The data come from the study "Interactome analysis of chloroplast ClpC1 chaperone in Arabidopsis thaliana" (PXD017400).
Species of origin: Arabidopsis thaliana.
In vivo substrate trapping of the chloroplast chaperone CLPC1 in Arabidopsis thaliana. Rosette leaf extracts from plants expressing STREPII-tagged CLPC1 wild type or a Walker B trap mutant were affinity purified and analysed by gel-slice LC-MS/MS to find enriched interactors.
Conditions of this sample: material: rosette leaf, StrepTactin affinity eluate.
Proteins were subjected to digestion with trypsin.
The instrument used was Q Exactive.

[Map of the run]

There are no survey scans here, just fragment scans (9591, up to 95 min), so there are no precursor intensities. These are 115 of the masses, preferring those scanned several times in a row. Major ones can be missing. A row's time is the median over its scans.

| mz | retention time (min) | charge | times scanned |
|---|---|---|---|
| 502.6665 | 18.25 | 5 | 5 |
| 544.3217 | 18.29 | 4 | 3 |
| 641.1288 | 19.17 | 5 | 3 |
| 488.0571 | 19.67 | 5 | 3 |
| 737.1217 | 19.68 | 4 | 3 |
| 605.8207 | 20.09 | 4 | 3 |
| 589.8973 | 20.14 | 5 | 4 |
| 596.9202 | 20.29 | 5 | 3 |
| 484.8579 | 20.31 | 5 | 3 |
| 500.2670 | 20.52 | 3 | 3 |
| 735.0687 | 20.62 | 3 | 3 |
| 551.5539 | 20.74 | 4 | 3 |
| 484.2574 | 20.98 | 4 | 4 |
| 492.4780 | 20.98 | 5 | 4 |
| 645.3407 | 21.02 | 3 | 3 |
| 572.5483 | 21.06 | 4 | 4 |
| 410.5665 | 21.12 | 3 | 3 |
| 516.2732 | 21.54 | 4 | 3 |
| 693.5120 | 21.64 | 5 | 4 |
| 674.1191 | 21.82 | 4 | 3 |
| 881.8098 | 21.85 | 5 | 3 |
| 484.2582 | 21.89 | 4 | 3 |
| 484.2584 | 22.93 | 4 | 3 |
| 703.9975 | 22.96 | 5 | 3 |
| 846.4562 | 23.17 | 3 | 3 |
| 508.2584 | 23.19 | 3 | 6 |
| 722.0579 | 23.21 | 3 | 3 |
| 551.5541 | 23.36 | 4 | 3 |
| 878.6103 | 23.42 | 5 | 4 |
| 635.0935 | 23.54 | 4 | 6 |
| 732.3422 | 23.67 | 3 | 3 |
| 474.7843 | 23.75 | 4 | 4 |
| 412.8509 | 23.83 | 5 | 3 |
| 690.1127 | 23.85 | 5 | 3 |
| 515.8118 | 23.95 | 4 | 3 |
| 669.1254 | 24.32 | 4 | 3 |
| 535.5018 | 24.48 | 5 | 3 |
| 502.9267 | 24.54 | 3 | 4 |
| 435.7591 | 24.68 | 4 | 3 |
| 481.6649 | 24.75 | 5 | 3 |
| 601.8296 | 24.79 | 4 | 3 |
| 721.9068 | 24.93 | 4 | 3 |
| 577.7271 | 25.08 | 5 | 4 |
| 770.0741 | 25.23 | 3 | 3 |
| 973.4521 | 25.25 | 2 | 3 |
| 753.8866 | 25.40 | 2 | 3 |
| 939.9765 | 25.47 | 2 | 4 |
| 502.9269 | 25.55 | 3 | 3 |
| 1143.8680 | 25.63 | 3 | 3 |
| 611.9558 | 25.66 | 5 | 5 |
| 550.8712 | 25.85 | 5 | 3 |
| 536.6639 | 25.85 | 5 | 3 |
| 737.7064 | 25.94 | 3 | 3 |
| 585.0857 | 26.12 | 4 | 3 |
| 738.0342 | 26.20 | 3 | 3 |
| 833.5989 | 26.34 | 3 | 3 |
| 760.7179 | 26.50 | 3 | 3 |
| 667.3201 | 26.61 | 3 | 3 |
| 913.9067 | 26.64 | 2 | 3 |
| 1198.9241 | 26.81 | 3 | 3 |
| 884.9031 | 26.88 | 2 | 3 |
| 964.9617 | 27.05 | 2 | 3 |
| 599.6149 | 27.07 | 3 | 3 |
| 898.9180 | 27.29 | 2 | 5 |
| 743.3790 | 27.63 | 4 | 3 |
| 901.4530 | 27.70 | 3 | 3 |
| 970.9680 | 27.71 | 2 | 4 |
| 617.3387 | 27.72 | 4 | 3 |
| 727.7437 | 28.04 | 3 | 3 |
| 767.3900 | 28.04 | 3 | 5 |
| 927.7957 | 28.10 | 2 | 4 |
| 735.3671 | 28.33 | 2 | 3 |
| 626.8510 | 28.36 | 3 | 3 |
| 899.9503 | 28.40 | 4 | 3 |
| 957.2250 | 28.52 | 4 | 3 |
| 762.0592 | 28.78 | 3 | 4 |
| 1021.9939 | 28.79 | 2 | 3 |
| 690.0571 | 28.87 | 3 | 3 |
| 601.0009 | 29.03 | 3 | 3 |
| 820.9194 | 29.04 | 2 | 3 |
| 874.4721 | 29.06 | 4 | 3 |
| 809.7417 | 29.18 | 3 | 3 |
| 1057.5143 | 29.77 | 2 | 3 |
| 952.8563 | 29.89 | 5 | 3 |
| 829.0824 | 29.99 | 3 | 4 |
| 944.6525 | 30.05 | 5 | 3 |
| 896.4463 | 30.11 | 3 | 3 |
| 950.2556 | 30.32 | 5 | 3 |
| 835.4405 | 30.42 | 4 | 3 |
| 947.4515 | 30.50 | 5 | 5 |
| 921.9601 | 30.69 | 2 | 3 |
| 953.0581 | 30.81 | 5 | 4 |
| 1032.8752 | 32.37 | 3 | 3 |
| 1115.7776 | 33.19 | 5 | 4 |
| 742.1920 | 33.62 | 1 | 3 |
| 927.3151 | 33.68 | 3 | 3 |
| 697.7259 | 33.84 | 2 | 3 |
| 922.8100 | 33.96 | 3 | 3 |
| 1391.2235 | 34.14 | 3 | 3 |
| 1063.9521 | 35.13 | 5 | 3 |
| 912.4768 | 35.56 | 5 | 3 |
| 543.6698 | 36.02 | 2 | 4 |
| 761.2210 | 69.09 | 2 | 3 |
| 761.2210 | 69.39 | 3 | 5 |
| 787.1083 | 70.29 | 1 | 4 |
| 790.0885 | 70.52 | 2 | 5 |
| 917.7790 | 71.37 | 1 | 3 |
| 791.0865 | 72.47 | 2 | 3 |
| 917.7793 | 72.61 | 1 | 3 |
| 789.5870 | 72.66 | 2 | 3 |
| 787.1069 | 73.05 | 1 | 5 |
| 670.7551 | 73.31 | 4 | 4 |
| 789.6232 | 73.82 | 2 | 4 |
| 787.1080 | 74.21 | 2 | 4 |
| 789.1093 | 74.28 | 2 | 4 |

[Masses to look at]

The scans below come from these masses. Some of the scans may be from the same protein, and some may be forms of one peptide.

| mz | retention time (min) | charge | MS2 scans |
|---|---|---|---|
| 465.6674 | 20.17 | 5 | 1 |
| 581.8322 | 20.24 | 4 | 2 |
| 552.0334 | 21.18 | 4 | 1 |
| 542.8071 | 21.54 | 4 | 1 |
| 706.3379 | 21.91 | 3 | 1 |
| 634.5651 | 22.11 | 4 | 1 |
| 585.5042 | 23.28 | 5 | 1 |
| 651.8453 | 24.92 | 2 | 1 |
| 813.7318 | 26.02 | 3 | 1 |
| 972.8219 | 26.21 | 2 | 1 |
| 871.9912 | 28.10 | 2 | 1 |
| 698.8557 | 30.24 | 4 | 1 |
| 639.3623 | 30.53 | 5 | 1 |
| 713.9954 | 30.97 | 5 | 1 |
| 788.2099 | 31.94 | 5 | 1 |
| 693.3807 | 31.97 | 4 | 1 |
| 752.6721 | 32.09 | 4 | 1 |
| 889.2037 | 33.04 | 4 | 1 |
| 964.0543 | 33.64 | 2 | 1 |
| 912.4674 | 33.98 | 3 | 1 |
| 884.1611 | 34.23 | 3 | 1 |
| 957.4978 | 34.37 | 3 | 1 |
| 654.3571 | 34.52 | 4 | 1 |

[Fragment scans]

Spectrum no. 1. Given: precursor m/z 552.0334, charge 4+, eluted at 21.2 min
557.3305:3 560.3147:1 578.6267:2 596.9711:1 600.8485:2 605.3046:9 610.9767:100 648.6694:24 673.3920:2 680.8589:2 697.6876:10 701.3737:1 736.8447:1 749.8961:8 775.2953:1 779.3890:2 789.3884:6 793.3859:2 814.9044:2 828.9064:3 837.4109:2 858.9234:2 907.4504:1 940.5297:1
Fragment assignments: y16+++ (610.9767), y17+++ (648.6694), y18+++ (697.6876), y14++ (789.3884), y10++ (557.3305), y11++ (600.8485), b15-NH3++ (814.9044), y15+++ (578.6267), y15-NH3++ (858.9234), y12++ (680.8589), y6 (673.3920), y8-NH3 (940.5297), y16-NH3++ (907.4504), y5 (560.3147)
Suggested sequence: GGFIPRGC(+57.02)C(+57.02)SGVQRLNSLAR
Probability: 0.98
Other possibilities: none

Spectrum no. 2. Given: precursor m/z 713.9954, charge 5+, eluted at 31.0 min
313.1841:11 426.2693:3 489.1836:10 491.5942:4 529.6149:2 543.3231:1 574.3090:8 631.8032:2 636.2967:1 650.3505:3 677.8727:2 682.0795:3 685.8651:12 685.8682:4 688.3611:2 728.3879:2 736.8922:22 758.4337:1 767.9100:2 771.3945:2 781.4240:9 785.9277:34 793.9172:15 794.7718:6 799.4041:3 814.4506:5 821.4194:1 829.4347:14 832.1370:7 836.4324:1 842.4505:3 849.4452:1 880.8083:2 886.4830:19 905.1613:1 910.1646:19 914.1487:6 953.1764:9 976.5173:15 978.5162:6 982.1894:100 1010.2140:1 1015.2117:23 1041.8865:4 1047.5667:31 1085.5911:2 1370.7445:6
Fragment assignments: y28+++ (982.1894), y30+++ (1047.5667), y29+++ (1015.2117), y14++ (736.8922), y25+++ (886.4830), y26+++ (910.1646), y15++ (793.9172), y16++ (829.4347), b3 (313.1841), y27+++ (953.1764), y11++ (574.3090), y24+++ (832.1370), y19++ (978.5162), y14+++ (491.5942), b4 (426.2693), y13++ (688.3611), y14-NH3++ (728.3879), y15+++ (529.6149), y6 (636.2967)
Suggested sequence: IAQIPVSEAYLGRVINALANPIDGRGKISASESR
Probability: 0.90
Other possibilities: none

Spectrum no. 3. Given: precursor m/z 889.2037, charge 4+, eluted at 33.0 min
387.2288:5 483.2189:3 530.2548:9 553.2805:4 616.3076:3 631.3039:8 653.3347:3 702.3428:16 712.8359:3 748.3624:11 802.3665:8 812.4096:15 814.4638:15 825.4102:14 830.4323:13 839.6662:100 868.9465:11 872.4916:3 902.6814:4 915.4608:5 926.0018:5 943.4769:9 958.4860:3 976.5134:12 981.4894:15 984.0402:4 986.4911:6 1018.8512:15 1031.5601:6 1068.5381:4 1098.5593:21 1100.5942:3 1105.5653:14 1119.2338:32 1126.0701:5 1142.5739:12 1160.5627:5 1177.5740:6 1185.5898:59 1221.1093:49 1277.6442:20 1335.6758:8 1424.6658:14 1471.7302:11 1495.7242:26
Fragment assignments: y32++++ (839.6662), y21++ (1185.5898), y22++ (1221.1093), y32+++ (1119.2338), y13 (1495.7242), y19++ (1098.5593), y23++ (1277.6442), y6 (702.3428), y14++ (812.4096), y29+++ (1018.8512), y12 (1424.6658), y9 (1105.5653), y7 (830.4323), y15++ (868.9465), y13++ (748.3624), y4 (530.2548), y5 (631.3039), y9++ (553.2805), y8 (958.4860), y12++ (712.8359)
Suggested sequence: VVPGFLGGSADLASSNMTLLKAFGDFQKATPEER
Probability: 0.90
Other possibilities: none

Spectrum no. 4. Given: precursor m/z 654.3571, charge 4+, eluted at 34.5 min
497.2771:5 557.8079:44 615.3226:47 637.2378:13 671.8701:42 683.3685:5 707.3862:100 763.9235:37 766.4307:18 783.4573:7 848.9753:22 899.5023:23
Fragment assignments: y13++ (707.3862), y11++ (615.3226), y10++ (557.8079), y12++ (671.8701), y14++ (763.9235), y17++ (899.5023), y16++ (848.9753), y7-NH3 (766.4307), y7 (783.4573)
Suggested sequence: SVYEPLQTGLIAIDSMIPIGRGQR
Probability: 0.90
Other possibilities: none

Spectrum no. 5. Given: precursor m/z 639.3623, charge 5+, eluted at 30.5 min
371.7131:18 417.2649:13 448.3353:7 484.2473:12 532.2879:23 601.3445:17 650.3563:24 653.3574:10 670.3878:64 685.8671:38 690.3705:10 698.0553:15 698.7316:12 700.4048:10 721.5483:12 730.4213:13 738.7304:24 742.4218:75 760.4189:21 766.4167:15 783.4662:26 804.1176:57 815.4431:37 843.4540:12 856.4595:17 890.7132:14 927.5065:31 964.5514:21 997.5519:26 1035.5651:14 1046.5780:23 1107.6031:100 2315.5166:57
Fragment assignments: y21++ (1107.6031), y7 (742.4218), b7 (670.3878), y23+++ (804.1176), y9 (927.5065), b8 (783.4662), y21+++ (738.7304), y5 (532.2879), y7++ (371.7131), y8 (856.4595), y4 (417.2649), b7-NH3 (653.3574)
Suggested sequence: ATGKIAQIPVSEAYLGRVINALANPIDGRGK
Probability: 0.90
Other possibilities: none

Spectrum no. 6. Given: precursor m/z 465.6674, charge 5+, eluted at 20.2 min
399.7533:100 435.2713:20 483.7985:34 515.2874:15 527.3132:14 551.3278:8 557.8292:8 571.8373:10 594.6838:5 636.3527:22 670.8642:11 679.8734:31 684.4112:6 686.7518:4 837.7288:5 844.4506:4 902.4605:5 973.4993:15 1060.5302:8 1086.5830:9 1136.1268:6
Fragment assignments: y7++ (399.7533), y9++ (483.7985), b13++ (679.8734), b12++ (636.3527), y8++ (435.2713), b10++ (515.2874), y10++ (527.3132), b13-H2O++ (670.8642), b11++ (571.8373), y15+++ (551.3278), y6-NH3 (684.4112)
Suggested sequence: GKISASESRLIESPAPGIISRR
Probability: 0.90
Other possibilities: none

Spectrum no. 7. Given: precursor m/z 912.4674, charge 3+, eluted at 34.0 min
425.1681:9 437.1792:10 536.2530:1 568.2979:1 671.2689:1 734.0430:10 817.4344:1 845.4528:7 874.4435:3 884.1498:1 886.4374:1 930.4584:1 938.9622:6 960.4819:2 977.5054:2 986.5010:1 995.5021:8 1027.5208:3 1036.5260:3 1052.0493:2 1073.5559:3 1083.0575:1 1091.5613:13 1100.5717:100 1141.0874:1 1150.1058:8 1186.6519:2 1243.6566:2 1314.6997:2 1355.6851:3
Fragment assignments: y20++ (1100.5717), y20-H2O++ (1091.5613), b3 (437.1792), y18++ (995.5021), y21++ (1150.1058), y8 (845.4528), y17++ (938.9622), y10 (1073.5559), y16++ (874.4435), y19++ (1052.0493), y12 (1314.6997), y9 (960.4819), y11 (1186.6519), internal-PLIED (568.2979), y21-H2O++ (1141.0874), b4 (536.2530), y18-H2O++ (986.5010), y17-NH3++ (930.4584)
Suggested sequence: SYWVPLIEDSCKQILDAARNTNAK
Probability: 0.90
Other possibilities: none

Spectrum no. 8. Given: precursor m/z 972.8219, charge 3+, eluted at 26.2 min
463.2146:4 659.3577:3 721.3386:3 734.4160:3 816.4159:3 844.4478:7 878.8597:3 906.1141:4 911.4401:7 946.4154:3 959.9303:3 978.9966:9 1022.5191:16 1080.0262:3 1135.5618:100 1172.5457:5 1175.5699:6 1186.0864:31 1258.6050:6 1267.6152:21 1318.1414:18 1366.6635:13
Fragment assignments: y21++ (1135.5618), y22++ (1186.0864), y23++ (1267.6152), y24++ (1318.1414), y19++ (1022.5191), y25++ (1366.6635), y18++ (978.9966), y15++ (844.4478), y23-H2O++ (1258.6050), internal-PTYT (463.2146)
Suggested sequence: ALPTYTPESPGDATRNLSQQC(+57.02)LNALAK
Probability: 0.90
Other possibilities: none

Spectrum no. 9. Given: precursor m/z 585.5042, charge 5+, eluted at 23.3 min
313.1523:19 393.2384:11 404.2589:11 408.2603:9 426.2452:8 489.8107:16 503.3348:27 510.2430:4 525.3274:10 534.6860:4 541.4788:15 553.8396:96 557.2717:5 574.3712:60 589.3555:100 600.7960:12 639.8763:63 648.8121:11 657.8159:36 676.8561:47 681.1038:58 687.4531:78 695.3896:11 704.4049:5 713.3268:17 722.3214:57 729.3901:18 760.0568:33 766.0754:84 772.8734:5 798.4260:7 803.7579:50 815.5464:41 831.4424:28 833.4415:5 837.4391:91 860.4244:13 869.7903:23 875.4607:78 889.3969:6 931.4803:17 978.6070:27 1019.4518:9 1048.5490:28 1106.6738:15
Fragment assignments: y11++ (589.3555), y10++ (553.8396), y23+++ (837.4391), y21+++ (766.0754), y24+++ (875.4607), y6 (687.4531), y12++ (639.8763), y5 (574.3712), y22+++ (803.7579), y7 (815.5464), y8 (978.6070), y4 (503.3348), internal-PNT (313.1523), y18++ (931.4803), y8++ (489.8107), y10 (1106.6738), y3 (404.2589), y11+++ (393.2384), y13-H2O++ (695.3896), y9++ (525.3274), b8-NH3 (889.3969), y13++ (704.4049), internal-PNTLM (557.2717)
Suggested sequence: AMPNTLMFRPADGNETAGAYKIAVTKR
Probability: 0.99
Other possibilities: none

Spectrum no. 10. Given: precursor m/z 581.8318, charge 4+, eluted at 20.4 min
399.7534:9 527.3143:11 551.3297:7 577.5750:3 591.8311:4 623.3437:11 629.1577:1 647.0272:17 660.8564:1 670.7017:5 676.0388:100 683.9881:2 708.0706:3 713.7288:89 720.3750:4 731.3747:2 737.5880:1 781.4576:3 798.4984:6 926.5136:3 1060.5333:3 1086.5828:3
The same neutral mass as scan 6, at another charge and at about the same time. Recurring here: scan 6's y7++, y10++ and y15+++.
Fragment assignments: y19+++ (676.0388), y20+++ (713.7288), y18+++ (647.0272), y17+++ (623.3437), y10++ (527.3143), y7++ (399.7534), y15+++ (551.3297), y7 (798.4984), y11++ (591.8311), prec-NH3++++ (577.5750), y7-NH3 (781.4576)
Suggested sequence: GKISASESRLIESPAPGIISRR
Probability: 0.90
Other possibilities: none

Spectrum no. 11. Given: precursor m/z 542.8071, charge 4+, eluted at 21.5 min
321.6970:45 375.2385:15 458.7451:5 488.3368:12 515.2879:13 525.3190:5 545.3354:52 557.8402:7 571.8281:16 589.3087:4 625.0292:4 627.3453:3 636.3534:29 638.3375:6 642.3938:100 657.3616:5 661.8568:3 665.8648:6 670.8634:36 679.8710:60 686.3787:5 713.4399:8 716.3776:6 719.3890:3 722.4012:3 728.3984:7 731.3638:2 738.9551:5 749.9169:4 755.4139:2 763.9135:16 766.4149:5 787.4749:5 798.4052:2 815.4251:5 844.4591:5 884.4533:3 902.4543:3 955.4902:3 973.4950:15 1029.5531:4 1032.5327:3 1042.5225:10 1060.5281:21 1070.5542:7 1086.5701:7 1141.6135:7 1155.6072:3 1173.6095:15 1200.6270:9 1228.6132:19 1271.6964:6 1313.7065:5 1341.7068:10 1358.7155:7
Relative to scan 6, the neutral mass is about 156.10 Da lighter. Shared peaks include scan 6's b10++, b11++, b12++ and b13++. Shifted by that mass, divided by the ion's charge: scan 6's y7++ to 321.6970 (y6++ here).
Fragment assignments: y6 (642.3938), b13++ (679.8710), y5 (545.3354), y6++ (321.6970), b13-H2O++ (670.8634), b12++ (636.3534), b15++ (763.9135), b11++ (571.8281), y3 (375.2385), b10++ (515.2879), b13-NH3 (1341.7068), y7 (713.4399), b13 (1358.7155), b14++ (728.3984), b12 (1271.6964), b9++ (458.7451), b10 (1029.5531), b14-H2O++ (719.3890), b12-H2O++ (627.3453), b15-NH3++ (755.4139)
Suggested sequence: GKISASESRLIESPAPGIISR
Probability: 0.90
Other possibilities: none

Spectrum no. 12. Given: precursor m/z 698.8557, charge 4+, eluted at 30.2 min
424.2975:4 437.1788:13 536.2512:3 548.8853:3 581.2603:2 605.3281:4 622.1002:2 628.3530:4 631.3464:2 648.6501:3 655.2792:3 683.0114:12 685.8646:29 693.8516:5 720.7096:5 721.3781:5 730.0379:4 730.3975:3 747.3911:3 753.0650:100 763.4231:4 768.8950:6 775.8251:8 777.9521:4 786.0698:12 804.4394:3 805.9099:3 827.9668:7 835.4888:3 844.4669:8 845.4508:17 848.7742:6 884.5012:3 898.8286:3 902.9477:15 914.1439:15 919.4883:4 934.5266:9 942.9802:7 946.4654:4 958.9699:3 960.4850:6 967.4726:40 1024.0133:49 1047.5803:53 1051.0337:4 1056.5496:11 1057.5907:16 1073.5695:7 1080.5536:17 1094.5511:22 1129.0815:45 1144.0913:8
Compared with scan 7, the neutral mass is about 57.01 Da heavier. The peaks in common include scan 7's b3, b4, y8, y9 and y10. Shifted by that mass, divided by the ion's charge: scan 7's y16++ to 902.9477, y17++ to 967.4726, y18++ to 1024.0133, y19++ to 1080.5536, y20++ to 1129.0815.
Fragment assignments: y20+++ (753.0650), y18++ (1024.0133), y20++ (1129.0815), y17++ (967.4726), y8 (845.4508), y19++ (1080.5536), y16++ (902.9477), b3 (437.1788), y18+++ (683.0114), y21+++ (786.0698), y10-NH3 (1056.5496), y10 (1073.5695), y9 (960.4850), y19+++ (720.7096), y17-NH3++ (958.9699), b4 (536.2512)
Suggested sequence: SYWVPLIEDSC(+57.02)KQILDAARNTNAK
Probability: 0.90
Other possibilities: none

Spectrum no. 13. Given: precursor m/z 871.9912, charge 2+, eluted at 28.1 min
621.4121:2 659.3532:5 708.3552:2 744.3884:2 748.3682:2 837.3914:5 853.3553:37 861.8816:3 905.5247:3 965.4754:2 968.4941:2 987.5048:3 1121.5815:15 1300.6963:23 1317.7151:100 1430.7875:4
Fragment assignments: y12 (1317.7151), y12-NH3 (1300.6963), y10 (1121.5815), y12++ (659.3532), y13 (1430.7875), y8 (905.5247)
Suggested sequence: IAQIPVSEAYLGRVIN
Probability: 0.90
Other possibilities: none

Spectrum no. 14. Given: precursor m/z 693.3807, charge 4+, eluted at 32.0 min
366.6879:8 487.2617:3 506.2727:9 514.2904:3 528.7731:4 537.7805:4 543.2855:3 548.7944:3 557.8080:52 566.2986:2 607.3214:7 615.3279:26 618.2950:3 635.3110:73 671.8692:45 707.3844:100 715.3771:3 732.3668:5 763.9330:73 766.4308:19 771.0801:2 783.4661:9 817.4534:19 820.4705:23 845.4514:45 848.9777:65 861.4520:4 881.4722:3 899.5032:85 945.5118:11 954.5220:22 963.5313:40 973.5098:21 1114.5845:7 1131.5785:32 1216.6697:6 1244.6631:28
Against scan 4, the neutral mass is about 156.09 Da heavier. Recurring here: that scan's y7, y10++, y11++, y12++, y13++, y14++, y16++ and y17++.
Fragment assignments: y13++ (707.3844), y17++ (899.5032), b5 (635.3110), y14++ (763.9330), y16++ (848.9777), y10++ (557.8080), b7 (845.4514), y12++ (671.8692), y18++ (963.5313), b10 (1131.5785), b11 (1244.6631), y11++ (615.3279), y15++ (820.4705), y18-H2O++ (954.5220), b8 (973.5098), y7-NH3 (766.4308), a7 (817.4534), a8 (945.5118), b4 (506.2727), y7 (783.4661), b6++ (366.6879), a5 (607.3214), a11 (1216.6697), b6 (732.3668), b9-H2O++ (528.7731), b9++ (537.7805), b8++ (487.2617), y9++ (514.2904), b5-NH3 (618.2950), b10++ (566.2986)
Suggested sequence: RSVYEPLQTGLIAIDSMIPIGRGQR
Probability: 0.99
Other possibilities: none

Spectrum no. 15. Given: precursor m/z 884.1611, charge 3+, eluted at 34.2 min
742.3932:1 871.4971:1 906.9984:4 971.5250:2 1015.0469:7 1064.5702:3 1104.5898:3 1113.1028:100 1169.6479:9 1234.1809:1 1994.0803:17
Fragment assignments: y21++ (1113.1028), y22++ (1169.6479), y19++ (1015.0469), y17++ (906.9984), y20++ (1064.5702), y21-NH3++ (1104.5898), y18++ (971.5250), y7 (742.3932), y16++ (871.4971)
Suggested sequence: IAQIPVSEAYLGRVINALANPIDGR
Probability: 0.90
Other possibilities: none

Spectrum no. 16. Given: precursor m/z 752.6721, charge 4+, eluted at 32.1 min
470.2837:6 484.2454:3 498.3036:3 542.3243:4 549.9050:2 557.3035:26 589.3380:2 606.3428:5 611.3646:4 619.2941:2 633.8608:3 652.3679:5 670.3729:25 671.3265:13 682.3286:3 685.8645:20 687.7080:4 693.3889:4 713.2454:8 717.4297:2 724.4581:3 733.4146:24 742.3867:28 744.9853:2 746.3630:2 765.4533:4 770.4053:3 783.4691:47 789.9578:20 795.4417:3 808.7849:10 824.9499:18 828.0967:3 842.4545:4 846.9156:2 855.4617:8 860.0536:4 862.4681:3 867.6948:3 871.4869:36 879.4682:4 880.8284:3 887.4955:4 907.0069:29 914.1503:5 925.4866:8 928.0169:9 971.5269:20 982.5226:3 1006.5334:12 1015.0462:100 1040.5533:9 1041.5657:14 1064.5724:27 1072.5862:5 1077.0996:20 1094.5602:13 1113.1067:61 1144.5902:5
Compared with scan 5, this peptide measures about 185.12 Da lighter. The peaks in common include scan 5's b8. Moved by the same mass, divided by the ion's charge: that scan's y7 to 557.3035 (y5 here), y9 to 742.3867 (y7 here), y21++ to 1015.0462 (y19++ here).
Fragment assignments: y19++ (1015.0462), y21++ (1113.1067), b8 (783.4691), y16++ (871.4869), y17++ (907.0069), y7 (742.3867), y20++ (1064.5724), y5 (557.3035), y14++ (733.4146), b21++ (1077.0996), y15++ (789.9578), y18++ (971.5269), y19-NH3++ (1006.5334), b18++ (928.0169), y10 (1040.5533), y8 (855.4617), b7-H2O (652.3679), b6 (542.3243), b8-H2O (765.4533), y16-H2O++ (862.4681), b13++ (633.8608), b12-H2O++ (589.3380)
Suggested sequence: ATGKIAQIPVSEAYLGRVINALANPIDGR
Probability: 0.99
Other possibilities: none

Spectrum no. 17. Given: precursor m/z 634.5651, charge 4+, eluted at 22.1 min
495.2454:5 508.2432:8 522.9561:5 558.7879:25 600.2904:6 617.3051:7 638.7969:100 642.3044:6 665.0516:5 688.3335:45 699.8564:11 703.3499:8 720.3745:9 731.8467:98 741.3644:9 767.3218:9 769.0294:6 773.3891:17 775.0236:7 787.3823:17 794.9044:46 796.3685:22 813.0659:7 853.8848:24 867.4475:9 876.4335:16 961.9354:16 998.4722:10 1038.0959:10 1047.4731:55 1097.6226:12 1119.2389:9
Fragment assignments: y10++ (638.7969), y12++ (731.8467), y18++ (1047.4731), y11++ (688.3335), y9++ (558.7879), y14++ (853.8848), y13++ (796.3685), y8-NH3 (998.4722), y6-NH3 (720.3745), y7-NH3 (867.4475), y20+++ (775.0236)
Suggested sequence: VLTKTATNDESVC(+57.02)TMFGSRYVR
Probability: 0.90
Other possibilities: none

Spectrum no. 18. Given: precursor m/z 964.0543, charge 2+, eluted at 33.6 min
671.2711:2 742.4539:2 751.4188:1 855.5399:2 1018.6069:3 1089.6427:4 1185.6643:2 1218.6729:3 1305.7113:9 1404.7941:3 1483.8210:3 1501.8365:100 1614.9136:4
Against scan 13, this peptide measures about 184.13 Da heavier. Moved by the same mass, divided by the ion's charge: scan 13's y8 to 1089.6427 (y10 here), y10 to 1305.7113 (y12 here), y12 to 1501.8365 (y14 here), y12++ to 751.4188 (y14++ here), y13 to 1614.9136 (y15 here).
Fragment assignments: y14 (1501.8365), y12 (1305.7113), y15 (1614.9136), y10 (1089.6427), y14-H2O (1483.8210), y9 (1018.6069), y11 (1218.6729), y13 (1404.7941), b11 (1185.6643), y7 (742.4539), y8 (855.5399), y14++ (751.4188)
Suggested sequence: IAQIPVSEAYLGRVINAL
Probability: 0.99
Other possibilities: none

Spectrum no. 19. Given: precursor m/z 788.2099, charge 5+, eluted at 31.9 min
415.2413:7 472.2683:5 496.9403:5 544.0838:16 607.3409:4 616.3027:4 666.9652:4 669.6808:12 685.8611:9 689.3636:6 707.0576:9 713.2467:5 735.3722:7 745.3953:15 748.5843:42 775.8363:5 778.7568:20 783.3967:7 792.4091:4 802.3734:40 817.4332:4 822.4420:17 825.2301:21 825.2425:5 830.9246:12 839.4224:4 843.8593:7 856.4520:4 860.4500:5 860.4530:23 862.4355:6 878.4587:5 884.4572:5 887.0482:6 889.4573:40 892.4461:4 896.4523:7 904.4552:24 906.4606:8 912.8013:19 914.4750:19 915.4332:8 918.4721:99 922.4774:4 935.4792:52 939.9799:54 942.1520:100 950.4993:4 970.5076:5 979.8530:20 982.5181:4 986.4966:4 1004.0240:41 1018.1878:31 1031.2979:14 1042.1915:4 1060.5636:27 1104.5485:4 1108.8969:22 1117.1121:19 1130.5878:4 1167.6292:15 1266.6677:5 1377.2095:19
Compared with scan 3, the neutral mass is about 383.23 Da heavier. Shifted by that mass, divided by the ion's charge: that scan's y12++ to 904.4552 (y15++ here), y13++ to 939.9799 (y16++ here), y14++ to 1004.0240 (y17++ here), y15++ to 1060.5636 (y18++ here), y21++ to 1377.2095 (y24++ here).
Fragment assignments: y25+++ (942.1520), y24+++ (918.4721), y16++ (939.9799), y35^5 (748.5843), y17++ (1004.0240), y23+++ (889.4573), y27+++ (1018.1878), y18++ (1060.5636), y15++ (904.4552), y31+++ (1108.8969), y20+++ (778.7568), y26+++ (979.8530), y19++ (1117.1121), y24++ (1377.2095), y21+++ (822.4420), b24++ (1167.6292), y17+++ (669.6808), y14++ (830.9246), y7-NH3 (896.4523), y22+++ (860.4500), y12+++ (496.9403), b23-NH3++ (1130.5878), y10++ (607.3409), b11-H2O (982.5181)
Suggested sequence: VVPGFLGGSADLASSNMTLLKAFGDFQKATPEERNLR
Probability: 0.99
Other possibilities: none

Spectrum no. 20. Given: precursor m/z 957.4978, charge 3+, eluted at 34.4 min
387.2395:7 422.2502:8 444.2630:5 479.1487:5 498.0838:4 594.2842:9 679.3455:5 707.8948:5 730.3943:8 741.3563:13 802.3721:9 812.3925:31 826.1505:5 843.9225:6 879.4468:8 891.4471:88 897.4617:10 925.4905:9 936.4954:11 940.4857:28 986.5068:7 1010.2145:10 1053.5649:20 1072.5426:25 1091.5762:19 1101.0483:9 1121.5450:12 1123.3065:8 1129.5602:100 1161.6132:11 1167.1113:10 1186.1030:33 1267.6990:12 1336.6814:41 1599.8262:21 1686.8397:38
Against scan 3, the neutral mass is about 683.31 Da lighter. Shifted by that mass, divided by the ion's charge: scan 3's y12 to 741.3563 (y6 here), y13 to 812.3925 (y7 here), y21++ to 843.9225 (y15++ here), y22++ to 879.4468 (y16++ here), y32+++ to 891.4471 (y26+++ here).
Fragment assignments: y22++ (1129.5602), y26+++ (891.4471), y26++ (1336.6814), y15 (1686.8397), y23++ (1186.1030), y7 (812.3925), y8 (940.4857), y20++ (1072.5426), y14 (1599.8262), y9 (1053.5649), y6 (741.3563), y11 (1267.6990), y5 (594.2842), y21++ (1101.0483), y16++ (879.4468), y15++ (843.9225)
Suggested sequence: VVPGFLGGSADLASSNMTLLKAFGDFQK
Probability: 0.99
Other possibilities: none

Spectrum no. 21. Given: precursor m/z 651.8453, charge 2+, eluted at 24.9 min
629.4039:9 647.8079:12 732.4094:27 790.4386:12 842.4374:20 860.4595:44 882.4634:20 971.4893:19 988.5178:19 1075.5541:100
Fragment assignments: y10 (1075.5541), y8 (860.4595), y7 (732.4094), y9-NH3 (971.4893), y9 (988.5178), y6 (629.4039)
Suggested sequence: NLSQQCLNALAK
Probability: 0.90
Other possibilities: none

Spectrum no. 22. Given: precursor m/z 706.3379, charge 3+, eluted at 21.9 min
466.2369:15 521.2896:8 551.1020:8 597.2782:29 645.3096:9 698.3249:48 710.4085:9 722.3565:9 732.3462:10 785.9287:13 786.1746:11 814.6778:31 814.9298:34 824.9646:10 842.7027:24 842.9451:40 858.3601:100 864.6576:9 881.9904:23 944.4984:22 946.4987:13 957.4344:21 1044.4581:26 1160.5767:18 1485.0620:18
Fragment assignments: y7 (858.3601), y6 (698.3249), y5 (597.2782), y9 (1044.4581), b9 (944.4984), y8 (957.4344), b11 (1160.5767), y4 (466.2369)
Suggested sequence: VLTKTATNDESVC(+57.02)TMFGSR
Probability: 0.90
Other possibilities: none

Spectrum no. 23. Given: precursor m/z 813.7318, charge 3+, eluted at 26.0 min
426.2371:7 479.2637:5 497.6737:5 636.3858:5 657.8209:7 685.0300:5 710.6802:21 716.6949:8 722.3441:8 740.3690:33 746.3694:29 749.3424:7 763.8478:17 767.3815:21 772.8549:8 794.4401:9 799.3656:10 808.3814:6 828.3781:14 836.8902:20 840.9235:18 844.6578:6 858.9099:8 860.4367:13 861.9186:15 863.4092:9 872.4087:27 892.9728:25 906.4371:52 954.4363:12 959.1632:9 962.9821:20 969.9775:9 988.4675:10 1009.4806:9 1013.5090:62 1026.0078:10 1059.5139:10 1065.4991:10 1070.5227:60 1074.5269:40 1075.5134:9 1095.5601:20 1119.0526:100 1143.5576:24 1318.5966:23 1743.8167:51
Fragment assignments: y21++ (1119.0526), y19++ (1013.5090), y20++ (1070.5227), b8 (906.4371), y21+++ (746.3694), y15++ (767.3815), y18++ (962.9821), y16++ (840.9235), y8 (794.4401), internal-PNTL (426.2371)
Suggested sequence: AMPNTLMFRPADGNETAGAYKIA
Probability: 0.90
Other possibilities: none

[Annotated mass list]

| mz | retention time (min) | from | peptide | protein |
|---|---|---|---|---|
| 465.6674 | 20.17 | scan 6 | GKISASESRLIESPAPGIISRR | atpA |
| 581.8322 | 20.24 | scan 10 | GKISASESRLIESPAPGIISRR | atpA |
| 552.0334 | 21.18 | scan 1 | GGFIPRGC(+57.02)C(+57.02)SGVQRLNSLAR | LTP5 |
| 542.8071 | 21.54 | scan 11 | GKISASESRLIESPAPGIISR | atpA |
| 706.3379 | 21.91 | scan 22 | VLTKTATNDESVC(+57.02)TMFGSR | GAD2 |
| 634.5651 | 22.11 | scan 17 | VLTKTATNDESVC(+57.02)TMFGSRYVR | GAD2 |
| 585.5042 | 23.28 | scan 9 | AMPNTLMFRPADGNETAGAYKIAVTKR | TKL-1 |
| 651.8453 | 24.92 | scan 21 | NLSQQCLNALAK | TKL-1 (or a close relative) |
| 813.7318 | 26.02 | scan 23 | AMPNTLMFRPADGNETAGAYKIA | TKL-1 |
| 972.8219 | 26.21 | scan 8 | ALPTYTPESPGDATRNLSQQC(+57.02)LNALAK | TKL-1 |
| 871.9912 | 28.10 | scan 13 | IAQIPVSEAYLGRVIN | atpA |
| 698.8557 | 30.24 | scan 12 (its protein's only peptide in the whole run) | SYWVPLIEDSC(+57.02)KQILDAARNTNAK | RPS10 (rests on one peptide) |
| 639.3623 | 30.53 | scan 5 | ATGKIAQIPVSEAYLGRVINALANPIDGRGK | atpA |
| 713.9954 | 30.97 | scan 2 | IAQIPVSEAYLGRVINALANPIDGRGKISASESR | atpA |
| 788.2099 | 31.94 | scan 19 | VVPGFLGGSADLASSNMTLLKAFGDFQKATPEERNLR | TKL-1 |
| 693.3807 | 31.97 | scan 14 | RSVYEPLQTGLIAIDSMIPIGRGQR | atpA |
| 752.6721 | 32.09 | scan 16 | ATGKIAQIPVSEAYLGRVINALANPIDGR | atpA |
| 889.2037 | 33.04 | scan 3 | VVPGFLGGSADLASSNMTLLKAFGDFQKATPEER | TKL-1 |
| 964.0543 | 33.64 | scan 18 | IAQIPVSEAYLGRVINAL | atpA |
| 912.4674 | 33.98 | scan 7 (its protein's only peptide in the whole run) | SYWVPLIEDSCKQILDAARNTNAK | RPS10 (rests on one peptide) |
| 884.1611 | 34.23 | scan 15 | IAQIPVSEAYLGRVINALANPIDGR | atpA |
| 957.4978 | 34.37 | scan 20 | VVPGFLGGSADLASSNMTLLKAFGDFQK | TKL-1 |
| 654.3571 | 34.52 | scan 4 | SVYEPLQTGLIAIDSMIPIGRGQR | atpA |

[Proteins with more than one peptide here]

- Scans 2, 4, 5, 6, 10, 11, 13, 14, 15, 16 and 18: 10 peptides of ATP synthase subunit alpha, chloroplastic (atpA, P56757). These scans cover residues 91-165 of its 507 residues.
- Scans 3, 8, 9, 19, 20, 21 and 23: 7 peptides of Transketolase-1, chloroplastic (TKL-1, Q8RWV0). These scans cover residues 420-483 and 562-588 of its 741 residues. 1 of the peptides could also come from a close relative.
- Scans 17 and 22: 2 peptides of Glutamate decarboxylase 2 (GAD2, Q42472). These scans cover residues 2-23 of its 494 residues.